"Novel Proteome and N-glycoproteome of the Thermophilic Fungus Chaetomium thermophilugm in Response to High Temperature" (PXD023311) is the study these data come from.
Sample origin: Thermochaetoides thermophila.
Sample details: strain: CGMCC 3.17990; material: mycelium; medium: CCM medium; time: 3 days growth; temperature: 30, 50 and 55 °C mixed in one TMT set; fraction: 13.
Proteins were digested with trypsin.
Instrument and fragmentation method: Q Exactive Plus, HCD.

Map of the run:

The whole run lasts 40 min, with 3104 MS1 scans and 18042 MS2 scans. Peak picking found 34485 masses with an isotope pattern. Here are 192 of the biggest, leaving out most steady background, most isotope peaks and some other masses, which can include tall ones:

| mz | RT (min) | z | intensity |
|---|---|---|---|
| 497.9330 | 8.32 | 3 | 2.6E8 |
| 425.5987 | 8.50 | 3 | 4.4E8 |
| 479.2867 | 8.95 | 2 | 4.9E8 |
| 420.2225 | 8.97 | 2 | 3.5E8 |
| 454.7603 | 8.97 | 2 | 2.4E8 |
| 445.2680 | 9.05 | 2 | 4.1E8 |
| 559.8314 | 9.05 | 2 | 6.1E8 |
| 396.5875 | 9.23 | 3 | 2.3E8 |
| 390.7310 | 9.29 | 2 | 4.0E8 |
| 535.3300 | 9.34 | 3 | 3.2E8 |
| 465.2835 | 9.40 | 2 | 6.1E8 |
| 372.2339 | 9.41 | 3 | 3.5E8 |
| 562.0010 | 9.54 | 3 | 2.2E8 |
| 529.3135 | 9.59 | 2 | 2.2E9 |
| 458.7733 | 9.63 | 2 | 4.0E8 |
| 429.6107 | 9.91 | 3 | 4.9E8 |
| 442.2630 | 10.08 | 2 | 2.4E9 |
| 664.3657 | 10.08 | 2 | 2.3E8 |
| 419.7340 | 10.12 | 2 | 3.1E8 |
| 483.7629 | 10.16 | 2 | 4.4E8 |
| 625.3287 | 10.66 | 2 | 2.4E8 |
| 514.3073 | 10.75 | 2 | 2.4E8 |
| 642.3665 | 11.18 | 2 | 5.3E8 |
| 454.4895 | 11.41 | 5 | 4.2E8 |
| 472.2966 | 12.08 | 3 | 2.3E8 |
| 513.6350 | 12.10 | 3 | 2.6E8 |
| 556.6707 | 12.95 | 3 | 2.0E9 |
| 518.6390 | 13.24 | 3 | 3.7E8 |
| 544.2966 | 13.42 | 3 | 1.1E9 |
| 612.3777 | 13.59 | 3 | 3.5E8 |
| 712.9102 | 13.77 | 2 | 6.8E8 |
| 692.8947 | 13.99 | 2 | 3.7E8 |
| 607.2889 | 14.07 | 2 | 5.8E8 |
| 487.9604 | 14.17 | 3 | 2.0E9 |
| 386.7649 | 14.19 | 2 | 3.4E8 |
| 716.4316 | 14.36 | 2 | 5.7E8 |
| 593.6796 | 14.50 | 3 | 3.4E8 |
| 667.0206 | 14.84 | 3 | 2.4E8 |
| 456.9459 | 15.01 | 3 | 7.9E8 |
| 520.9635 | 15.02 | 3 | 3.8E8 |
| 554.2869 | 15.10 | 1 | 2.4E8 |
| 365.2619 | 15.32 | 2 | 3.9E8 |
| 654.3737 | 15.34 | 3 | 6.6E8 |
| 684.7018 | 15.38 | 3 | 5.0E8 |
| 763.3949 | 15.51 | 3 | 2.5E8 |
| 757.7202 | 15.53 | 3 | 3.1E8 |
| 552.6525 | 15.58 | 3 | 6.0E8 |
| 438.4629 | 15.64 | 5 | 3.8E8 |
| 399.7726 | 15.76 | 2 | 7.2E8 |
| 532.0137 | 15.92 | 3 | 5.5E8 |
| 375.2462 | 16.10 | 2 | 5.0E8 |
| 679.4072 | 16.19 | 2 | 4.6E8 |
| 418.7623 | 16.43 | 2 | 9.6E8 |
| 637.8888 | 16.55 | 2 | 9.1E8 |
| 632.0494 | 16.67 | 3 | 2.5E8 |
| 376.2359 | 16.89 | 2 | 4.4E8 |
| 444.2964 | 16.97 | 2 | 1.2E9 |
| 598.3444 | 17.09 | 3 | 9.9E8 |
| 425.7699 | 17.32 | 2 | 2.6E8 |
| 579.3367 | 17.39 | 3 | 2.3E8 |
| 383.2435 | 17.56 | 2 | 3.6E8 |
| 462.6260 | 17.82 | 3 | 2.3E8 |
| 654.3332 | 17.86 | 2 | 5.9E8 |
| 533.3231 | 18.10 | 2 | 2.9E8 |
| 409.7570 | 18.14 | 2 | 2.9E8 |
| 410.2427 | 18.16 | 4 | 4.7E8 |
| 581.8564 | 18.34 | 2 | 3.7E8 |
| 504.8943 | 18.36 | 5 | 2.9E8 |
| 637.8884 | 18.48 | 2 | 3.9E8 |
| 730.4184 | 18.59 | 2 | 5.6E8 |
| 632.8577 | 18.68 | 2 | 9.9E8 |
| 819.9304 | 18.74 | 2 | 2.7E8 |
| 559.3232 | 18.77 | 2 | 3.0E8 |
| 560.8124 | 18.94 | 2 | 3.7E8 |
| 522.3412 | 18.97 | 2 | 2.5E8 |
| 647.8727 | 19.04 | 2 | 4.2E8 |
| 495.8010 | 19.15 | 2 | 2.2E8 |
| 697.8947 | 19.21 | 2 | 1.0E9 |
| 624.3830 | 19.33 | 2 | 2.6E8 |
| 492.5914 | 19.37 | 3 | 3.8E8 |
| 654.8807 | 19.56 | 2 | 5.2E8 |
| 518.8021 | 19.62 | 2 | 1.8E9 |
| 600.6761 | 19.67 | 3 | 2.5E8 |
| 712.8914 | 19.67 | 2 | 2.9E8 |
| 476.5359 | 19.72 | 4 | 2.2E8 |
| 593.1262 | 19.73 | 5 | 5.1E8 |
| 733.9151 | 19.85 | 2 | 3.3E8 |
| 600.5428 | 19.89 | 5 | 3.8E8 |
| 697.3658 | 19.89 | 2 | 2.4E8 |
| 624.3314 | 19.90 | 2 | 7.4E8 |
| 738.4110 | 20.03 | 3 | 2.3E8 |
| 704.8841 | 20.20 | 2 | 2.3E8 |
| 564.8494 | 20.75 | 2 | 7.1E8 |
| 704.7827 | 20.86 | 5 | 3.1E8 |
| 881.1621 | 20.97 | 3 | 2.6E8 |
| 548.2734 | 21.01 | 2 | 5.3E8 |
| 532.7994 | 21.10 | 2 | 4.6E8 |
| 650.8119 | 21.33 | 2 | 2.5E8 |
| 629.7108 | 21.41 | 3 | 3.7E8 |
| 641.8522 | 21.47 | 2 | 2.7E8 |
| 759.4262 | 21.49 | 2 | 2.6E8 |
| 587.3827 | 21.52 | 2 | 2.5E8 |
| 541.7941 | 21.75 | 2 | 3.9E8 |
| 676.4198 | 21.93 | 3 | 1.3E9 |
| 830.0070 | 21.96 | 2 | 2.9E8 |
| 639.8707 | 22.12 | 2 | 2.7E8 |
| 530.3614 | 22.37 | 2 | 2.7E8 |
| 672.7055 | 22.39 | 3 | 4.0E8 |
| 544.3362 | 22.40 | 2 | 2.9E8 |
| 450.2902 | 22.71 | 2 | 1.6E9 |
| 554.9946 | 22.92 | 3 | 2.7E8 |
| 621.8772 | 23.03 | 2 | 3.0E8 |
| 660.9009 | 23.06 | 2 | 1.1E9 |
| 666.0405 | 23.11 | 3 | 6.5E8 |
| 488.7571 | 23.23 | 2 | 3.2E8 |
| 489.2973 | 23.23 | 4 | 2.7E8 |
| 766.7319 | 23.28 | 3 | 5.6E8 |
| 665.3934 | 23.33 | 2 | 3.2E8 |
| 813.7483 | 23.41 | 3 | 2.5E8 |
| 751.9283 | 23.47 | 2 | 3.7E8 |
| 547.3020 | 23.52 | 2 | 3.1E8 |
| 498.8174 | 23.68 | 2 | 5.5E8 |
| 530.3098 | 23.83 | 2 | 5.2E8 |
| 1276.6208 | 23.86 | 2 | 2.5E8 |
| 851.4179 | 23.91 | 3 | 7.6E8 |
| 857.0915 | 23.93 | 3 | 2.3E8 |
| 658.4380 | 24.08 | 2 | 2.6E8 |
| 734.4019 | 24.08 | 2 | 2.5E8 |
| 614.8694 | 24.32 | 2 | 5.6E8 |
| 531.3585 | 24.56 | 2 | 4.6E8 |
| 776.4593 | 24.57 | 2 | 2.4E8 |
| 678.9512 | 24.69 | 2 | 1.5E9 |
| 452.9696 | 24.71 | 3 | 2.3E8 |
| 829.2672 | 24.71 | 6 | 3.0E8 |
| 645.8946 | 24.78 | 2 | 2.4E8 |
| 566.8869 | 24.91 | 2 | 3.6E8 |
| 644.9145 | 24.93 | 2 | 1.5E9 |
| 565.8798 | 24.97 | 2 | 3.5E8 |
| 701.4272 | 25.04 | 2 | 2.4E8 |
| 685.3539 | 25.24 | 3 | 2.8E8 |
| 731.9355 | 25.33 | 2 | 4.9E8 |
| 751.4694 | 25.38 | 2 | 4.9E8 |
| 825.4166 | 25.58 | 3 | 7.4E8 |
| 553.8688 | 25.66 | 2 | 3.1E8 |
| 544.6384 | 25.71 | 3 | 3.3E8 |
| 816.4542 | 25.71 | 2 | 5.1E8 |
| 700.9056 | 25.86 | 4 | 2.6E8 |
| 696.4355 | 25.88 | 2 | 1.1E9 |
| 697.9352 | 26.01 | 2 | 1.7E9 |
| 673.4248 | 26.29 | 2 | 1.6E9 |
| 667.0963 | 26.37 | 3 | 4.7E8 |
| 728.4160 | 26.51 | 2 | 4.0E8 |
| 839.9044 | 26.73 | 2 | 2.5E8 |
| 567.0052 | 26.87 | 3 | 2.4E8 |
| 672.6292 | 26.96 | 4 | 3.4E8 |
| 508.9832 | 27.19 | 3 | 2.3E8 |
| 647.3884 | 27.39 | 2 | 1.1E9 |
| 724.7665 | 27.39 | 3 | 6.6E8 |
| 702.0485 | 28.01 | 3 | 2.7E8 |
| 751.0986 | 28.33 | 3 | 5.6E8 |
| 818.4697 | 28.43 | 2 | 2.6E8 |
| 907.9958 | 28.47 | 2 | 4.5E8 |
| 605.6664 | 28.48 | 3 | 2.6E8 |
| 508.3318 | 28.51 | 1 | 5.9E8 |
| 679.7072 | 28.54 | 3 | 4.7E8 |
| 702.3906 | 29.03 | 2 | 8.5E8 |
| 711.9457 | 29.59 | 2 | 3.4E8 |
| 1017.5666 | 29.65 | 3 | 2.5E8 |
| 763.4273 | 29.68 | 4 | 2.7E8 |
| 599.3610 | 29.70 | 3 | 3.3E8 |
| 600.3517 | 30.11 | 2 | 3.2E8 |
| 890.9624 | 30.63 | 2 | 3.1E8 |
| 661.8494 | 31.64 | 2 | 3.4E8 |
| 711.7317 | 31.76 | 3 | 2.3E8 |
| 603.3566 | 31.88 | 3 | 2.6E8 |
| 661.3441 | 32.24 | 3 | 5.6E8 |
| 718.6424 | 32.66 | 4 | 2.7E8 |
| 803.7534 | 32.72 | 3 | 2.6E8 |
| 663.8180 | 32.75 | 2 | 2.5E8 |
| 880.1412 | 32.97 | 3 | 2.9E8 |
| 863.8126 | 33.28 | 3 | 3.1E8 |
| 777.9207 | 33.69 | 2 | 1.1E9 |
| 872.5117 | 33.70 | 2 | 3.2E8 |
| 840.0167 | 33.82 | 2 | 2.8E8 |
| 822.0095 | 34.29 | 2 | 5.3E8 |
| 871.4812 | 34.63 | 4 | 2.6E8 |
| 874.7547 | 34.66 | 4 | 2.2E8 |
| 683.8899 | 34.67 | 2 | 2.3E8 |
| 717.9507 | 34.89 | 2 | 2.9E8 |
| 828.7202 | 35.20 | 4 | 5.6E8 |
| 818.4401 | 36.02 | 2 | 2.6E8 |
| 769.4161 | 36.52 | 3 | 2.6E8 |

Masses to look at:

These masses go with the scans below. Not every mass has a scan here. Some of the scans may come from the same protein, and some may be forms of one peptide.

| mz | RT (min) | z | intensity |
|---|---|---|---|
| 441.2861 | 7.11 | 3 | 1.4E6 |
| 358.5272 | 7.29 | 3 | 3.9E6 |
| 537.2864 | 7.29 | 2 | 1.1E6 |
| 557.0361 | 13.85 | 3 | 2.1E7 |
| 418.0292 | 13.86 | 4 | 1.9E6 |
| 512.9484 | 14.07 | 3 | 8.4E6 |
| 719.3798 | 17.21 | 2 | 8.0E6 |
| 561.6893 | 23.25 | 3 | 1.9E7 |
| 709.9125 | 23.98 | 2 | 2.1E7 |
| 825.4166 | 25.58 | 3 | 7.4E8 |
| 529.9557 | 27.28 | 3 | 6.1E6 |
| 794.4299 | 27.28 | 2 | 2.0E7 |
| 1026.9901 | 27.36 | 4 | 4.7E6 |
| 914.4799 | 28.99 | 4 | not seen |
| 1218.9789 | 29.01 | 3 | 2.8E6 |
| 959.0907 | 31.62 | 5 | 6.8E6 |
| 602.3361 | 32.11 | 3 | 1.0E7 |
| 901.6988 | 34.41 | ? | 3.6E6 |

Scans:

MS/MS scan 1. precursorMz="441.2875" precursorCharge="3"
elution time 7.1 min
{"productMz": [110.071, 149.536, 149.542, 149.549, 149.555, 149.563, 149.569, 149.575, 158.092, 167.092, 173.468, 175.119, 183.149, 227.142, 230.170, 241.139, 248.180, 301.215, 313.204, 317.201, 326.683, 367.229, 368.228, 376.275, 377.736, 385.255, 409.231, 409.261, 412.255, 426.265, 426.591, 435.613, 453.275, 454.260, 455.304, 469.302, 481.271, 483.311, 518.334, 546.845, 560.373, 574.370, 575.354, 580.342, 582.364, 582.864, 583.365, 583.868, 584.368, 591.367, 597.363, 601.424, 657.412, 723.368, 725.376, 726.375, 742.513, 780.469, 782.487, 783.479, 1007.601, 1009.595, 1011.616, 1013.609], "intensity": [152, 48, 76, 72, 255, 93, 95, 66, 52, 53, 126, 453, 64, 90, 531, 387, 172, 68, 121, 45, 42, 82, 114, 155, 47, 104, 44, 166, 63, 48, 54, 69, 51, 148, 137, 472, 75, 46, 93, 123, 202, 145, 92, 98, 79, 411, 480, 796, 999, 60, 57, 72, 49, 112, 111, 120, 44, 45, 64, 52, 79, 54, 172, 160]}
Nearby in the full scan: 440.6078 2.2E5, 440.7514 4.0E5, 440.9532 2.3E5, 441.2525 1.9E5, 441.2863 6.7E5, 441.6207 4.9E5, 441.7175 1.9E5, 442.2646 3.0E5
Best match: [TMT6plex]-GH[Carbamidomethyl]VK[TMT6plex]PIR [high, 90%]
From: 40S ribosomal protein S26 (CTHT_0018830, G0S2X4, Chaetomium thermophilum)
Labelled peaks: imm. H 110.07, y(1)-NH3 158.09, y(1) 175.12, whole tag 230.17, b(2)++ 241.14, y(3)-NH3 368.23, y(3) 385.26, prec-NH3+++ 435.61, a(2) 453.28, b(4)++ 469.30, b(2) 481.27, y(6)++ 518.33, b(6)++ 574.37, b(3) 580.34, y(4) 742.51

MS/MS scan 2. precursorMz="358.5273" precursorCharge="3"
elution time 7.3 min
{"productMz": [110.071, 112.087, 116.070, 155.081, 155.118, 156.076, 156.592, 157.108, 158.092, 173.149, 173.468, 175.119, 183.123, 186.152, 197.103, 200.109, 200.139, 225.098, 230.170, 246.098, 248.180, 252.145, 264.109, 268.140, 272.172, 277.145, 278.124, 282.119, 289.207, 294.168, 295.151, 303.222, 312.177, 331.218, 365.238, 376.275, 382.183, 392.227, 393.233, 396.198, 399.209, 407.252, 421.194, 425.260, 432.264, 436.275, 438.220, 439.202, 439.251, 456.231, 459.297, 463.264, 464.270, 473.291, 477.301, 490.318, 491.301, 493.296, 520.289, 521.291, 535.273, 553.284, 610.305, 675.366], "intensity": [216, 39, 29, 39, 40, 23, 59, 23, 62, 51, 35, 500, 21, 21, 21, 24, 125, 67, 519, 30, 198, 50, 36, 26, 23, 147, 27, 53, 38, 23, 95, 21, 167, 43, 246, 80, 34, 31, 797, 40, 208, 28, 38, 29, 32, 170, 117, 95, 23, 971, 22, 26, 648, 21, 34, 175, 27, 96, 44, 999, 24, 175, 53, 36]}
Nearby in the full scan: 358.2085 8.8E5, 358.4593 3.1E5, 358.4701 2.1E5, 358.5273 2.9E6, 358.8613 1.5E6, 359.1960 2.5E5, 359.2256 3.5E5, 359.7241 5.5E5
Best match: [TMT6plex]-YAGPGSHR [very high, 99%]
From: alpha-glucosidase (CTHT_0031850, G0S4V9, Chaetomium thermophilum)
Labelled peaks: imm. H 110.07, imm. R-NH3 112.09, int GP 155.08, y(2)++ 156.59, y(1)-H2O 157.11, y(1)-NH3 158.09, y(1) 175.12, int SH-CO 197.10, y(3)++ 200.11, int SH 225.10, whole tag 230.17, int GSH-H2O 264.11, y(5)-H2O++ 268.14, y(5)++ 277.15, int GSH 282.12, y(2)-H2O 294.17, y(2)-NH3 295.15, y(2) 312.18, a(1) 365.24, y(3)-NH3 382.18, b(1) 393.23, y(3) 399.21, a(2) 436.28, y(4)-H2O 438.22, y(4)-NH3 439.20, y(4) 456.23, b(2) 464.27, a(3) 493.30, b(3) 521.29, y(5)-H2O 535.27, y(5) 553.28, y(6) 610.31, b(5) 675.37

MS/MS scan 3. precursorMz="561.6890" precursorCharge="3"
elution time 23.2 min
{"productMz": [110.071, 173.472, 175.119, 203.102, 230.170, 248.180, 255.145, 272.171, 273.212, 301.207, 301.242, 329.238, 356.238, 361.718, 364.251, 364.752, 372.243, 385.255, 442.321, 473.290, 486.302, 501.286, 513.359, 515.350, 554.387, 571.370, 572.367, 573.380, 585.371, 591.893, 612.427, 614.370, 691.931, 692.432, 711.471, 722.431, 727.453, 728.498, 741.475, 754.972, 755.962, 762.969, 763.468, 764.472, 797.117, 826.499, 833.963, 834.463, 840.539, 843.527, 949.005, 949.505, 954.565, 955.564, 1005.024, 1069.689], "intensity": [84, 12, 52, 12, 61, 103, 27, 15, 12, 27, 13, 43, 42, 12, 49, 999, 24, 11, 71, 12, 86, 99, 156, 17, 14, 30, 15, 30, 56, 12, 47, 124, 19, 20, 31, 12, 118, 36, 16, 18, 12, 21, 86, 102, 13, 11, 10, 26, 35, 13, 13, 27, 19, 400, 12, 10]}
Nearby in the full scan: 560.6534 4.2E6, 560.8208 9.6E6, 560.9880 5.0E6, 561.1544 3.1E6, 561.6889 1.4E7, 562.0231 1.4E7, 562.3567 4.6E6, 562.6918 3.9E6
Best match: [TMT6plex]-AAEILLDPVK[TMT6plex]R [very high, 99%]
From: Putative ribosome associated protein (CTHT_0006310, G0RYD6, Chaetomium thermophilum)
Labelled peaks: y(1) 175.12, whole tag 230.17, a(1) 273.21, b(1) 301.21, y(4)-NH3++ 356.24, y(4)++ 364.75, b(2) 372.24, a(3) 473.29, b(3) 501.29, y(2)-NH3 515.35, int PVK[TMT6plex] 554.39, y(8)++ 591.89, b(4) 614.37, y(10)++ 691.93, y(10)++ M+1 692.43, y(4)-NH3 711.47, b(5) 727.45, y(4) 728.50, b(10)++ 754.97, y(5)-NH3 826.50, b(6) 840.54, y(5) 843.53, b(7) 955.56, y(7) 1069.69

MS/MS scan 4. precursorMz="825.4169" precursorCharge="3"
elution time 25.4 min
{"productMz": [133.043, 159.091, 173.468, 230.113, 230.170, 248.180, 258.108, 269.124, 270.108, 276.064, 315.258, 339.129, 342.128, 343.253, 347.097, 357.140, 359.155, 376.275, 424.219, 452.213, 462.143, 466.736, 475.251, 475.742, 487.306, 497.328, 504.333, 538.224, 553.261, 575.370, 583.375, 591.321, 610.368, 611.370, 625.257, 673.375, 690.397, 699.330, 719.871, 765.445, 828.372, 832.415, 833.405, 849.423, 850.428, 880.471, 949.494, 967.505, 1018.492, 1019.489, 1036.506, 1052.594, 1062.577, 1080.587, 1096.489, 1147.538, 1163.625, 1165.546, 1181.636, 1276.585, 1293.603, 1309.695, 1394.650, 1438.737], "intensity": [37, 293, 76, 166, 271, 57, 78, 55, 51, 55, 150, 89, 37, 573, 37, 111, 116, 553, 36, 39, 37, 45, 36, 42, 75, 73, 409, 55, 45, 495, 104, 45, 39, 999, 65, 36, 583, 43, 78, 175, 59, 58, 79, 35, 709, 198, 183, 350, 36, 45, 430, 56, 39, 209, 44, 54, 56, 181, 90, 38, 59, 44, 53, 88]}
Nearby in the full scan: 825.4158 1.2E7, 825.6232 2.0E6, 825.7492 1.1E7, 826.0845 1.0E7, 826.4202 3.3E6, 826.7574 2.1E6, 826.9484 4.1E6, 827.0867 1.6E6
Best match: unassigned

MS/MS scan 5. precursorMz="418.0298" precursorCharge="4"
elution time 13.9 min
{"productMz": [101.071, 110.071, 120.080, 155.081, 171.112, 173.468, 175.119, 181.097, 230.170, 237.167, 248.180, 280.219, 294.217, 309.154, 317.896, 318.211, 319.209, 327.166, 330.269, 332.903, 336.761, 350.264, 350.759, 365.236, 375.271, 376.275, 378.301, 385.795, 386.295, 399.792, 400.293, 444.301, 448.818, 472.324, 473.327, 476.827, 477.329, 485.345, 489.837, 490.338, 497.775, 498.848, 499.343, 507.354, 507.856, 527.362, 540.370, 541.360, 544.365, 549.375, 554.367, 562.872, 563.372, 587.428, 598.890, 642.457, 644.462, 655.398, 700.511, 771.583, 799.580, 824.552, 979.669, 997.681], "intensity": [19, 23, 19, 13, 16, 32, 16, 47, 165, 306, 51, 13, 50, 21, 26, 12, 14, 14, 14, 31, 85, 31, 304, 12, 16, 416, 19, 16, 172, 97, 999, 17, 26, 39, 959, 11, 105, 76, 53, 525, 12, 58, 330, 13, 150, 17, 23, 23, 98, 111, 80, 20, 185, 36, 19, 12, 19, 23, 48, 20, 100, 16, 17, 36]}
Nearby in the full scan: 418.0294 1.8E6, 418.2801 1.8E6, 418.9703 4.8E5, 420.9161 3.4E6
Best match: [TMT6plex]-K[TMT6plex]IVPTQAPK[TMT6plex] [very high, 99%]
From: 40S ribosomal protein S26 (CTHT_0018830, G0S2X4, Chaetomium thermophilum)
Labelled peaks: imm. Q 101.07, whole tag 230.17, y(2)++ 237.17, b(1)++ 294.22, int PTQ-H2O 309.15, int PTQ 327.17, b(2)++ 350.76, y(1) 376.28, b(3)++ 400.29, b(4)++ 448.82, y(2) 473.33, b(5)-H2O++ 490.34, b(5)++ 499.34, y(3) 544.37, b(6)-H2O++ 554.37, b(6)++ 563.37, b(1) 587.43, b(7)++ 598.89, y(4)-NH3 655.40, b(2) 700.51, a(3) 771.58, b(3) 799.58, b(5)-H2O 979.67, b(5) 997.68

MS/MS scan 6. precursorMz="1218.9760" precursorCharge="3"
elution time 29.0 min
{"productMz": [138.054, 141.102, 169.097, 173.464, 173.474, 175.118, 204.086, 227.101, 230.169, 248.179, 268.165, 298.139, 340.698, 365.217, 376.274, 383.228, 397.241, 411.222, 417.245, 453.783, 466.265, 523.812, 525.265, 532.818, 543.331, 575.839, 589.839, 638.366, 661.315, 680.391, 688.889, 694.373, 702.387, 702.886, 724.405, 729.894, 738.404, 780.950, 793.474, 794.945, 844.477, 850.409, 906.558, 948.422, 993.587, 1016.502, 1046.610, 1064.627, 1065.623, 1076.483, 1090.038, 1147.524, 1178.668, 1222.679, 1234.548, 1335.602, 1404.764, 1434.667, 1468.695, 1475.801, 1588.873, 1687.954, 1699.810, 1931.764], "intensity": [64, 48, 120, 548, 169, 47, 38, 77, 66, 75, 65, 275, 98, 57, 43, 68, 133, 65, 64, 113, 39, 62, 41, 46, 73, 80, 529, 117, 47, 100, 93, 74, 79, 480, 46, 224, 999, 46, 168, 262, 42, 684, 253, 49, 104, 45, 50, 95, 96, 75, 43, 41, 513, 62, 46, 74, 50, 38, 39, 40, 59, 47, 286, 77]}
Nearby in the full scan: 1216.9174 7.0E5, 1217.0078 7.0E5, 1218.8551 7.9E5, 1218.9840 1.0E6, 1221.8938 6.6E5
Best match: [TMT6plex]-LAEHLISANPEAIVPAVPPAVTSAGAGTEEDELR at M+1 [very high, 99%]
From: Vacuolar protein sorting-associated protein 17 (CTHT_0037840, G0S876, Chaetomium thermophilum)
Labelled peaks: int PA-CO 141.10, int PA 169.10, y(1) 175.12, int PE 227.10, whole tag 230.17, int VPA 268.17, int PEA 298.14, b(4)++ 340.70, int PAVP 365.22, b(5)++ 397.24, int PEAI 411.22, y(3) 417.25, b(6)++ 453.78, int PPAVT 466.27, b(8)-H2O++ 523.81, b(8)++ 532.82, b(3) 543.33, b(9)++ 589.84, b(10)++ 638.37, y(5) 661.32, b(4) 680.39, b(11)-NH3++ 694.37, b(11)++ 702.89, b(12)-NH3++ 729.89, b(12)++ 738.40, b(5) 793.47, b(13)++ 794.95, b(14)++ 844.48, y(17)++ 850.41, b(6) 906.56, y(8) 948.42, b(7) 993.59, b(8)-H2O 1046.61, b(8) 1064.63, b(8) M+1 1065.62, y(10) 1076.48, y(11) 1147.52, b(9) 1178.67, y(12) 1234.55, y(13) 1335.60, b(11) 1404.76, y(14) 1434.67, b(12) 1475.80, b(13) 1588.87, b(14) 1687.95, y(17) 1699.81

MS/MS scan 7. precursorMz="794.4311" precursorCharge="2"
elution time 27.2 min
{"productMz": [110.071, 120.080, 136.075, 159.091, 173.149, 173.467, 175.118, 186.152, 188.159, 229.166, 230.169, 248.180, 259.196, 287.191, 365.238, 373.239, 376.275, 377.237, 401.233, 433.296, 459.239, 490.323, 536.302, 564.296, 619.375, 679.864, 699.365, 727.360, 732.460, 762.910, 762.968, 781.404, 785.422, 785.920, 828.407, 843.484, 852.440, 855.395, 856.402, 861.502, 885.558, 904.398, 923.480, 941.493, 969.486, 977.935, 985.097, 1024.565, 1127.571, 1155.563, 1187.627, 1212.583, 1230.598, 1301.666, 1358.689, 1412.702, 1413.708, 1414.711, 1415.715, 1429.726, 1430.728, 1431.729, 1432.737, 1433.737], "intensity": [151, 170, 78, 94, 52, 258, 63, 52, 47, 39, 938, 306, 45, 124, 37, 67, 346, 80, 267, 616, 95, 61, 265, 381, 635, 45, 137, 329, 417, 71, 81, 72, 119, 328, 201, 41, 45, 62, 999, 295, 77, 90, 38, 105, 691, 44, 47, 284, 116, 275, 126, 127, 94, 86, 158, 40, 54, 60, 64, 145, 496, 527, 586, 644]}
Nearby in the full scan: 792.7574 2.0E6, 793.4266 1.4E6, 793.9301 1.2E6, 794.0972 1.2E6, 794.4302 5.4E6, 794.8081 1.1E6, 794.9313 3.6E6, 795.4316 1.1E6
Best match: [TMT6plex]-GNYYELWGK[TMT6plex] [very high, 99%]
From: Putative ribosome associated protein (CTHT_0006310, G0RYD6, Chaetomium thermophilum)
Labelled peaks: imm. Y 136.08, imm. W 159.09, whole tag 230.17, a(1) 259.20, b(1) 287.19, a(2) 373.24, y(1) 376.28, b(2) 401.23, y(2) 433.30, a(3) 536.30, b(3) 564.30, y(3) 619.38, a(4) 699.37, b(4) 727.36, y(4) 732.46, prec-H2O++ 785.42, prec-NH3++ 785.92, a(5) 828.41, y(5)-H2O 843.48, b(5) 856.40, y(5) 861.50, a(6) 941.49, b(6) 969.49, y(6) 1024.57, a(7) 1127.57, b(7) 1155.56, y(7) 1187.63, b(8) 1212.58, y(8) 1301.67

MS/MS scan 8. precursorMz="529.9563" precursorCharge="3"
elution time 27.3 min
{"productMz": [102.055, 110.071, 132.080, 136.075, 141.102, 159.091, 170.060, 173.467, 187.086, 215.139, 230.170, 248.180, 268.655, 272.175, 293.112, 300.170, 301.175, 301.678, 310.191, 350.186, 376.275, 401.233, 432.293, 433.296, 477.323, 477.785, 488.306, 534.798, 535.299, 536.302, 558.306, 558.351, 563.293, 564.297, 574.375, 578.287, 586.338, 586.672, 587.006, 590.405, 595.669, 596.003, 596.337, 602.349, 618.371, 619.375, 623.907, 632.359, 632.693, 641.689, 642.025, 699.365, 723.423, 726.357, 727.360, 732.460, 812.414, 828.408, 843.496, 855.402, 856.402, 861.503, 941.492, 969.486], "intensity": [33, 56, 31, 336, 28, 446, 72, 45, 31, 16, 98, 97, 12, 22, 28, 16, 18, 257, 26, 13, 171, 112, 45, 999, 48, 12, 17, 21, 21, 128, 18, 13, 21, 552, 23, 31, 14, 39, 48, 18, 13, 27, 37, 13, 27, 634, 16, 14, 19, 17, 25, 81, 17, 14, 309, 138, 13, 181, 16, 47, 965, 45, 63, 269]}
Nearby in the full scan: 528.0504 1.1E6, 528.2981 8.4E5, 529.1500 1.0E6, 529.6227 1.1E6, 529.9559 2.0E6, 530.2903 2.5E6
The same neutral mass as scan 7, at another charge and at about the same time. The peaks in common include scan 7's b(4), b(5), b(6), y(1), y(2), y(3), y(4) and y(5).
Best match: [TMT6plex]-GNYYELWGK[TMT6plex] [very high, 99%]
From: Putative ribosome associated protein (CTHT_0006310, G0RYD6, Chaetomium thermophilum)
Labelled peaks: imm. E 102.06, imm. Y 136.08, imm. W 159.09, whole tag 230.17, int LW-CO 272.18, int YE 293.11, int LW 300.17, y(3)-NH3++ 301.68, y(3)++ 310.19, y(1) 376.28, b(2) 401.23, y(2) 433.30, a(3) 536.30, b(3) 564.30, y(3)-NH3 602.35, y(3) 619.38, a(4) 699.37, b(4) 727.36, y(4) 732.46, a(5) 828.41, y(5)-H2O 843.50, b(5) 856.40, y(5) 861.50, a(6) 941.49, b(6) 969.49

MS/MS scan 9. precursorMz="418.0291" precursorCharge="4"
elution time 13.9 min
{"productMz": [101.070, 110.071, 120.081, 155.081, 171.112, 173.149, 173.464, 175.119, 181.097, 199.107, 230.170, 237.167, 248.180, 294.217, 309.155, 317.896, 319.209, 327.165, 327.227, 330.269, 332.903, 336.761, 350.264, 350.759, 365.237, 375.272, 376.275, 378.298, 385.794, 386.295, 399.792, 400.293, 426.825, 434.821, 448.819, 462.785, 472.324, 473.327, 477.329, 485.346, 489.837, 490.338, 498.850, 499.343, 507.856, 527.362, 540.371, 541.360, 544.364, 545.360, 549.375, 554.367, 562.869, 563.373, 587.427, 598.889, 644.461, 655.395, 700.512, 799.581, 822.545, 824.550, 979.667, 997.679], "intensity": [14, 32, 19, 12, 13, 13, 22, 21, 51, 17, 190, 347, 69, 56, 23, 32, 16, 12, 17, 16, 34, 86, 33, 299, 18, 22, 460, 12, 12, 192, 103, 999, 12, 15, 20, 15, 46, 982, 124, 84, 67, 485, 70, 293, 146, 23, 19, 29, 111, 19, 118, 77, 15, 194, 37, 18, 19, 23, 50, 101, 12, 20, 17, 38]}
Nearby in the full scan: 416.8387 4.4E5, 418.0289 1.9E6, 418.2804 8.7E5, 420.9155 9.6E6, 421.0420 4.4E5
Same precursor as scan 5 and at about the same time. Recurring here: that scan's b(5), b(5)++, b(6)++, b(7)++, y(1), y(2), y(2)++ and y(3).
Best match: [TMT6plex]-K[TMT6plex]IVPTQAPK[TMT6plex] [very high, 99%]
From: 40S ribosomal protein S26 (CTHT_0018830, G0S2X4, Chaetomium thermophilum)
Labelled peaks: imm. Q 101.07, int PT-CO 171.11, int PT-H2O 181.10, int PT 199.11, whole tag 230.17, y(2)++ 237.17, b(1)++ 294.22, int PTQ-H2O 309.16, int PTQ 327.17, b(2)++ 350.76, y(1) 376.28, b(3)++ 400.29, b(4)++ 448.82, y(2) 473.33, b(5)-H2O++ 490.34, b(5)++ 499.34, y(3) 544.36, b(6)-H2O++ 554.37, b(6)++ 563.37, b(1) 587.43, b(7)++ 598.89, y(4)-NH3 655.40, b(2) 700.51, b(3) 799.58, b(5)-H2O 979.67, b(5) 997.68

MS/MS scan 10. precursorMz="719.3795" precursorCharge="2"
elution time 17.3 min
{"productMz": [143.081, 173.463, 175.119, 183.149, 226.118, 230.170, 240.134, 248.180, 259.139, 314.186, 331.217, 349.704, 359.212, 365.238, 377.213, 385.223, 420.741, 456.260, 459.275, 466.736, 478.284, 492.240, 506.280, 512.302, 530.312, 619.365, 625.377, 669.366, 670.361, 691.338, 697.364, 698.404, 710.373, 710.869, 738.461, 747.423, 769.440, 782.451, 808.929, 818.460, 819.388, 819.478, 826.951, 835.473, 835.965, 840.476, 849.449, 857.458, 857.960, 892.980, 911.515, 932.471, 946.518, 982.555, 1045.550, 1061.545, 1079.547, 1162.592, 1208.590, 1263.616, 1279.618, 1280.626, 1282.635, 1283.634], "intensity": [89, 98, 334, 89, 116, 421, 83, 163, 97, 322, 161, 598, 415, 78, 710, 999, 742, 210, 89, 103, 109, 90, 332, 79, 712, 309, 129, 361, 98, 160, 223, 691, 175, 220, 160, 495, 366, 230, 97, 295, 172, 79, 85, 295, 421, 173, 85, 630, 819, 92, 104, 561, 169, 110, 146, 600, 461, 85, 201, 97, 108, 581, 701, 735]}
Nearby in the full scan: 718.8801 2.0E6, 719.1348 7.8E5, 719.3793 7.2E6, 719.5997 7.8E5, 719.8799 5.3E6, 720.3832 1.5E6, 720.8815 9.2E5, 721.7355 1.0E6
Best match: [TMT6plex]-EFLQAQDTTR [very high, 99%]
From: Vacuolar protein sorting-associated protein 17 (CTHT_0037840, G0S876, Chaetomium thermophilum)
Labelled peaks: y(1) 175.12, whole tag 230.17, y(2)-NH3 259.14, a(1) 331.22, b(1) 359.21, y(3) 377.21, a(2) 478.28, y(4) 492.24, b(2) 506.28, b(3) 619.37, y(6) 691.34, prec-H2O++ 710.37, prec-NH3++ 710.87, b(4) 747.42, b(5) 818.46, y(7) 819.39, y(8) 932.47, b(6) 946.52, b(7) 1061.55, y(9) 1079.55, b(8) 1162.59

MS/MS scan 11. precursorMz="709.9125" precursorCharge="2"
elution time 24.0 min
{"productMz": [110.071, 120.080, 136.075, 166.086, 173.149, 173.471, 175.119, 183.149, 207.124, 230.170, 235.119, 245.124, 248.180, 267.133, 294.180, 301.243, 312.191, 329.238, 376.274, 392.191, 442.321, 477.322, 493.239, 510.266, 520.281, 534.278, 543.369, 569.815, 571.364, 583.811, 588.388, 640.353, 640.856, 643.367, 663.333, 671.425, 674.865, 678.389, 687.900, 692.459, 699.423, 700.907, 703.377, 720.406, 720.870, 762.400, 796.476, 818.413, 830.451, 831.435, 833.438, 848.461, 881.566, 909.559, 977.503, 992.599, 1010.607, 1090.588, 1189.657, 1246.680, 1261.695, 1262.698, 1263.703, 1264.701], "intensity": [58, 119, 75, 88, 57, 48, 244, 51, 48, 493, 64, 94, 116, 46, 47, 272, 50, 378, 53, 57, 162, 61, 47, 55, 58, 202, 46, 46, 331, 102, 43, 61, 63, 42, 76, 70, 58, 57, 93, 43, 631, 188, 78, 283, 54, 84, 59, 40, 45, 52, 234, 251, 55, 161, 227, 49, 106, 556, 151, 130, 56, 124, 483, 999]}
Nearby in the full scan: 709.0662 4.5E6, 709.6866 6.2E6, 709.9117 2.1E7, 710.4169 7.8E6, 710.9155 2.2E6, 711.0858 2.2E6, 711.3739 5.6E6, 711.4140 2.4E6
Best match: [TMT6plex]-VLEQPITFSR [very high, 99%]
From: alpha-glucosidase (CTHT_0031850, G0S4V9, Chaetomium thermophilum)
Labelled peaks: imm. F 120.08, y(1) 175.12, whole tag 230.17, y(2)-NH3 245.12, int PIT-H2O 294.18, a(1) 301.24, int PIT 312.19, b(1) 329.24, y(3)-NH3 392.19, b(2) 442.32, y(4)-NH3 493.24, y(4) 510.27, a(3) 543.37, b(3) 571.36, a(4) 671.43, b(4) 699.42, prec-H2O++ 700.91, y(6)-NH3 703.38, y(6) 720.41, b(5) 796.48, y(7)-H2O 830.45, y(7)-NH3 831.44, y(7) 848.46, a(6) 881.57, b(6) 909.56, y(8) 977.50, b(7)-H2O 992.60, b(7) 1010.61, y(9) 1090.59

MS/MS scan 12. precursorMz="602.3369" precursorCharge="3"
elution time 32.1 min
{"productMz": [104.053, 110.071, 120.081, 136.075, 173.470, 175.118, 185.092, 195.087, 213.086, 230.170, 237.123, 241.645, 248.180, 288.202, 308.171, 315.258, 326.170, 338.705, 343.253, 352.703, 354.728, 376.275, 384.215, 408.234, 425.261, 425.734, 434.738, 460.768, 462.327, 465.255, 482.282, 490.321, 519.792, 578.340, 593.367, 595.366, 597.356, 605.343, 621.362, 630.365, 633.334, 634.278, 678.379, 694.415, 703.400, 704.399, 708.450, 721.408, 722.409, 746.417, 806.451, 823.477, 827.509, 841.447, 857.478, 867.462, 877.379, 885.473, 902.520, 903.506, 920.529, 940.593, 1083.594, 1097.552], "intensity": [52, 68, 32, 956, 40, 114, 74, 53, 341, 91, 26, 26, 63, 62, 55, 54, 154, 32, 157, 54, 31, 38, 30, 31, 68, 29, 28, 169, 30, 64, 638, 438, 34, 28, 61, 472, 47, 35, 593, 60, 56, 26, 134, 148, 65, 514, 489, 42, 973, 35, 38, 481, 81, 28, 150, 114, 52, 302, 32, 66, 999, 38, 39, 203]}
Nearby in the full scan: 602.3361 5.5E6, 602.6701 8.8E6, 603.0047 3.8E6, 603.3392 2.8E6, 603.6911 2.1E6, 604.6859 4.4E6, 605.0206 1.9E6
Best match: [TMT6plex]-LFMTYPDLIGHIR [very high, 99%]
From: Uridine nucleosidase-like protein (CTHT_0053140, G0SDV6, Chaetomium thermophilum)
Labelled peaks: imm. M 104.05, imm. H 110.07, imm. F 120.08, imm. Y 136.08, y(1) 175.12, int PD-CO 185.09, int GH 195.09, int PD 213.09, whole tag 230.17, y(4)++ 241.65, y(2) 288.20, int IGH 308.17, a(1) 315.26, int PDL 326.17, b(1) 343.25, y(6)++ 354.73, y(3)-NH3 408.23, y(3) 425.26, y(8)++ 460.77, a(2) 462.33, y(4)-NH3 465.26, y(4) 482.28, b(2) 490.32, y(5)-NH3 578.34, a(3) 593.37, y(5) 595.37, b(3) 621.36, int PDLIGH 633.33, a(4) 694.42, b(4)-H2O 704.40, y(6) 708.45, b(4) 722.41, y(7)-NH3 806.45, y(7) 823.48, a(5) 857.48, b(5)-H2O 867.46, b(5) 885.47, y(8)-H2O 902.52, y(8)-NH3 903.51, y(8) 920.53, y(9) 1083.59, b(7) 1097.55

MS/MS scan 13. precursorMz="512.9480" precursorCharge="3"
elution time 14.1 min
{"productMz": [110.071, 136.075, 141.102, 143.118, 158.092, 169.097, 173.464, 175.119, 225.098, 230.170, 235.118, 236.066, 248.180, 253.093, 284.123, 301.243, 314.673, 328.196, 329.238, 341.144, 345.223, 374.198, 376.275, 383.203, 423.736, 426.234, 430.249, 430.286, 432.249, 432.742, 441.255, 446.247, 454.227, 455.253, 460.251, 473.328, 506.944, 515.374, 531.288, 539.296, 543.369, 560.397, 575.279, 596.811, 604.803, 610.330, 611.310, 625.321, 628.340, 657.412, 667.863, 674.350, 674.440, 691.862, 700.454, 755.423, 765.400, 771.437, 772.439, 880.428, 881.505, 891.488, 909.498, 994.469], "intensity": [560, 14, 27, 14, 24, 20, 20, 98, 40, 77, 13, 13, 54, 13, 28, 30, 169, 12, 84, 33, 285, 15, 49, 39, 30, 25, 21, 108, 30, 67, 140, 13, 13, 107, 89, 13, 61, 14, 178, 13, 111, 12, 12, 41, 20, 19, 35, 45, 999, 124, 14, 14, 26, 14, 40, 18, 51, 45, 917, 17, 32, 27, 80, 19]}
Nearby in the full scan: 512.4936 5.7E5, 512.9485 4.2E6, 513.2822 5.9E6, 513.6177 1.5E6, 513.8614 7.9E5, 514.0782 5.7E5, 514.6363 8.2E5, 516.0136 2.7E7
Best match: [TMT6plex]-VTLNDHPADGIR [very high, 99%]
From: alpha-glucosidase (CTHT_0031850, G0S4V9, Chaetomium thermophilum)
Labelled peaks: imm. H 110.07, int PA-CO 141.10, y(1)-NH3 158.09, int PA 169.10, y(1) 175.12, int DH-CO 225.10, whole tag 230.17, int HP 235.12, int DH 253.09, int PAD 284.12, a(1) 301.24, y(6)++ 314.67, y(3)-NH3 328.20, b(1) 329.24, int PADG 341.14, y(3) 345.22, y(7)-H2O++ 374.20, y(7)++ 383.20, b(2) 430.29, b(6)-H2O++ 446.25, int PADGI 454.23, b(6)++ 455.25, y(4) 460.25, prec-H2O+++ 506.94, a(3) 515.37, y(5) 531.29, b(8)++ 539.30, b(3) 543.37, b(9)++ 596.81, y(11)++ 604.80, y(6)-H2O 610.33, y(6)-NH3 611.31, b(10)++ 625.32, y(6) 628.34, b(4) 657.41, y(7) 765.40, b(5) 772.44, y(8) 880.43, a(6) 881.51, b(6)-H2O 891.49, b(6) 909.50, y(9) 994.47

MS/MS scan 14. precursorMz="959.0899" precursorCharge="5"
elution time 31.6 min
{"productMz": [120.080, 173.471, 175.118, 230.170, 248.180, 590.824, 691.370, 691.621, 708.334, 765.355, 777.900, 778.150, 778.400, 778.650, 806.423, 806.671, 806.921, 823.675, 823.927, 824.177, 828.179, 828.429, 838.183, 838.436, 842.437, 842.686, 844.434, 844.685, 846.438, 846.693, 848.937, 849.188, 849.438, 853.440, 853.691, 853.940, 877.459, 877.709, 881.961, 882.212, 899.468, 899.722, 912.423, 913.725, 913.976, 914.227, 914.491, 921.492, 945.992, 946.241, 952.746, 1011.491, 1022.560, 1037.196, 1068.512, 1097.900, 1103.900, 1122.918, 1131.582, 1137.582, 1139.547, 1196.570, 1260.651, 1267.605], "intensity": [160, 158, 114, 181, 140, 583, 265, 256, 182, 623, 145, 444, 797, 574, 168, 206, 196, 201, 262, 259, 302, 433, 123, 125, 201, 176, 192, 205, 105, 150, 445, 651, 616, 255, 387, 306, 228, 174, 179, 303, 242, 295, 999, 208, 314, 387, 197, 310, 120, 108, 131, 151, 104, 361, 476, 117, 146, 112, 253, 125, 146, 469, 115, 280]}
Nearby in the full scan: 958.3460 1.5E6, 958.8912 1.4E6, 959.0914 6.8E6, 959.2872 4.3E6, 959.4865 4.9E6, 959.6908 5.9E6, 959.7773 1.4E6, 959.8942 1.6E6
Best match: no reliable match

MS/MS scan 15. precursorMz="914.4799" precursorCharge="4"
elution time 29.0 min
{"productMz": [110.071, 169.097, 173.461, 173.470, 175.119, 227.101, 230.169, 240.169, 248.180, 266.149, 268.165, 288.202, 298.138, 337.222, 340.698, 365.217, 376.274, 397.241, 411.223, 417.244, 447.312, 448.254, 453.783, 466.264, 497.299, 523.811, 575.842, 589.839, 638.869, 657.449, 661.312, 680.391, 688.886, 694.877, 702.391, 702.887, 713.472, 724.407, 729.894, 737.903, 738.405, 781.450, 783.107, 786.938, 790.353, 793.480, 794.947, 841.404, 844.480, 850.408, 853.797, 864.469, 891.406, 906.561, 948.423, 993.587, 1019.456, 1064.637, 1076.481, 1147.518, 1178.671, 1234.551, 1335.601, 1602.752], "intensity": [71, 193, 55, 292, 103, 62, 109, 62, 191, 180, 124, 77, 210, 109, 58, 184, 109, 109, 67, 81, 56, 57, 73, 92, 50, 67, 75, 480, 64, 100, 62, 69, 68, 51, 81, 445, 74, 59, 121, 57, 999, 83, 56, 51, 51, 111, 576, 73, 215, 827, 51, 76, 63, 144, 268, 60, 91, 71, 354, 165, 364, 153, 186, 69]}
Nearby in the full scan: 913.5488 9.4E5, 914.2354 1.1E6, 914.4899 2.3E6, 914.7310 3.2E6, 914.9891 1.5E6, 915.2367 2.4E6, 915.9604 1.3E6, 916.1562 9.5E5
Best match: [TMT6plex]-LAEHLISANPEAIVPAVPPAVTSAGAGTEEDELR at M+1 [high, 90%]
From: Vacuolar protein sorting-associated protein 17 (CTHT_0037840, G0S876, Chaetomium thermophilum)
Labelled peaks: imm. H 110.07, int PA 169.10, y(1) 175.12, int PE 227.10, whole tag 230.17, int PPA 266.15, int VPA 268.17, y(2) 288.20, int PEA 298.14, b(4)++ 340.70, int PAVP 365.22, b(5)++ 397.24, int PEAI 411.22, y(3) 417.24, b(6)++ 453.78, int PPAVT 466.26, b(7)++ 497.30, b(8)-H2O++ 523.81, b(9)++ 589.84, y(5) 661.31, b(4) 680.39, b(11)++ 702.89, b(12)-NH3++ 729.89, b(12)++ 738.41, y(6) 790.35, b(5) 793.48, b(13)++ 794.95, y(17)-H2O++ 841.40, b(14)++ 844.48, y(17)++ 850.41, y(7) 891.41, b(6) 906.56, y(8) 948.42, b(7) 993.59, y(9) 1019.46, b(8) 1064.64, y(10) 1076.48, y(11) 1147.52, b(9) 1178.67, y(12) 1234.55, y(13) 1335.60, y(16) 1602.75

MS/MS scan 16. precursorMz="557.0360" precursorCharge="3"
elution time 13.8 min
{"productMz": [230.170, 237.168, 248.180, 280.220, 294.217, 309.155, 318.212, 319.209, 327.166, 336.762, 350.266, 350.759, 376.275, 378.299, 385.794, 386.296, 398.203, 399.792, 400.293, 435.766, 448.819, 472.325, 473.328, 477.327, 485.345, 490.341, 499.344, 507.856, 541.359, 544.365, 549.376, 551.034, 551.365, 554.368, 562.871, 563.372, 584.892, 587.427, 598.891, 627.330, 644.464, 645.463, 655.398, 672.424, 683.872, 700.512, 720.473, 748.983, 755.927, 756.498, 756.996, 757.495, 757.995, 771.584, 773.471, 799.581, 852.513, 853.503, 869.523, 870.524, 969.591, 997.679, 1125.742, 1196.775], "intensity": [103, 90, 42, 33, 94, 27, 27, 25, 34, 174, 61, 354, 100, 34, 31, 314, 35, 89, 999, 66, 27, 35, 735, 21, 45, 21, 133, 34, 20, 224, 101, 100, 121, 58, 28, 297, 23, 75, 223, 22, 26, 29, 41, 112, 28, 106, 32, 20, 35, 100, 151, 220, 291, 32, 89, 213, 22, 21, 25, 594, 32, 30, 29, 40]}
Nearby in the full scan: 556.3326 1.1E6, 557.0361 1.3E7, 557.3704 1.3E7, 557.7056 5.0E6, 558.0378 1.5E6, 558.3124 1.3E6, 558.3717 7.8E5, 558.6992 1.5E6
The same neutral mass as scan 9, in a different charge state and at about the same time. The peaks in common include scan 9's b(5), b(5)++, b(6)++, b(7)++, y(1), y(2), y(2)++ and y(3).
Best match: [TMT6plex]-K[TMT6plex]IVPTQAPK[TMT6plex] [very high, 99%]
From: 40S ribosomal protein S26 (CTHT_0018830, G0S2X4, Chaetomium thermophilum)
Labelled peaks: whole tag 230.17, y(2)++ 237.17, b(1)++ 294.22, int PTQ-H2O 309.16, int PTQ 327.17, b(2)++ 350.76, y(1) 376.28, int PTQA 398.20, b(3)++ 400.29, y(6)++ 435.77, b(4)++ 448.82, y(2) 473.33, b(5)-H2O++ 490.34, b(5)++ 499.34, y(3) 544.37, prec-H2O+++ 551.03, prec-NH3+++ 551.37, b(6)-H2O++ 554.37, b(6)++ 563.37, b(1) 587.43, b(7)++ 598.89, y(4)-NH3 655.40, y(4) 672.42, b(2) 700.51, a(3) 771.58, y(5) 773.47, b(3) 799.58, y(6)-H2O 852.51, y(6)-NH3 853.50, y(6) 870.52, y(7) 969.59, b(5) 997.68, b(6) 1125.74, b(7) 1196.78

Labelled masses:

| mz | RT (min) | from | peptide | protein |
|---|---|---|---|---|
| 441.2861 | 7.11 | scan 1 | [TMT6plex]-GH[Carbamidomethyl]VK[TMT6plex]PIR | 40S ribosomal protein S26 (G0S2X4) |
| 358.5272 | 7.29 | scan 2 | [TMT6plex]-YAGPGSHR | alpha-glucosidase (G0S4V9) |
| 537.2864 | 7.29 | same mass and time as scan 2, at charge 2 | [TMT6plex]-YAGPGSHR | alpha-glucosidase (G0S4V9) |
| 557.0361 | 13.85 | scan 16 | [TMT6plex]-K[TMT6plex]IVPTQAPK[TMT6plex] | 40S ribosomal protein S26 (G0S2X4) |
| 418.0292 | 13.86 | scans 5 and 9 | [TMT6plex]-K[TMT6plex]IVPTQAPK[TMT6plex] | 40S ribosomal protein S26 (G0S2X4) |
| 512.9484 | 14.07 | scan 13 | [TMT6plex]-VTLNDHPADGIR | alpha-glucosidase (G0S4V9) |
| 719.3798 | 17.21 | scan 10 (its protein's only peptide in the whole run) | [TMT6plex]-EFLQAQDTTR | Vacuolar protein sorting-associated protein 17 (G0S876) (rests on one peptide) |
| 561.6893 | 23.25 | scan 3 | [TMT6plex]-AAEILLDPVK[TMT6plex]R | Putative ribosome associated protein (G0RYD6) |
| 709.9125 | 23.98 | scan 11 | [TMT6plex]-VLEQPITFSR | alpha-glucosidase (G0S4V9) |
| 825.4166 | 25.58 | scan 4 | unassigned | - |
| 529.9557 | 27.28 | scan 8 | [TMT6plex]-GNYYELWGK[TMT6plex] | Putative ribosome associated protein (G0RYD6) |
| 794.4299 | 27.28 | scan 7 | [TMT6plex]-GNYYELWGK[TMT6plex] | Putative ribosome associated protein (G0RYD6) |
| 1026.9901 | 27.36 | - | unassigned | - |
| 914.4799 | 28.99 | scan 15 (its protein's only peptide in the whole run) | [TMT6plex]-LAEHLISANPEAIVPAVPPAVTSAGAGTEEDELR at M+1 | Vacuolar protein sorting-associated protein 17 (G0S876) (rests on one peptide) |
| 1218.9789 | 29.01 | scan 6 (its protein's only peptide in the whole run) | [TMT6plex]-LAEHLISANPEAIVPAVPPAVTSAGAGTEEDELR at M+1 | Vacuolar protein sorting-associated protein 17 (G0S876) (rests on one peptide) |
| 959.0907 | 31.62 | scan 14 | unassigned | - |
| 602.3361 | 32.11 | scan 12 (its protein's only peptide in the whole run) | [TMT6plex]-LFMTYPDLIGHIR | Uridine nucleosidase-like protein (G0SDV6) (rests on one peptide) |
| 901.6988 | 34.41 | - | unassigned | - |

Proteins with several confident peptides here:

- Scans 1, 5, 9 and 16: 2 peptides of 40S ribosomal protein S26 (CTHT_0018830, G0S2X4, Chaetomium thermophilum). These scans cover residues 16-22 and 109-117 of its 119 residues.
- Scans 2, 11 and 13: 3 peptides of alpha-glucosidase (CTHT_0031850, G0S4V9, Chaetomium thermophilum). These scans cover residues 276-287 and 374-391 of its 831 residues.
- Scans 3, 7 and 8: 2 peptides of Putative ribosome associated protein (CTHT_0006310, G0RYD6, Chaetomium thermophilum). These scans cover residues 155-165 and 188-196 of its 446 residues.
- Scans 6, 10 and 15: 2 peptides of Vacuolar protein sorting-associated protein 17 (CTHT_0037840, G0S876, Chaetomium thermophilum). These scans cover residues 210-243 and 418-427 of its 643 residues.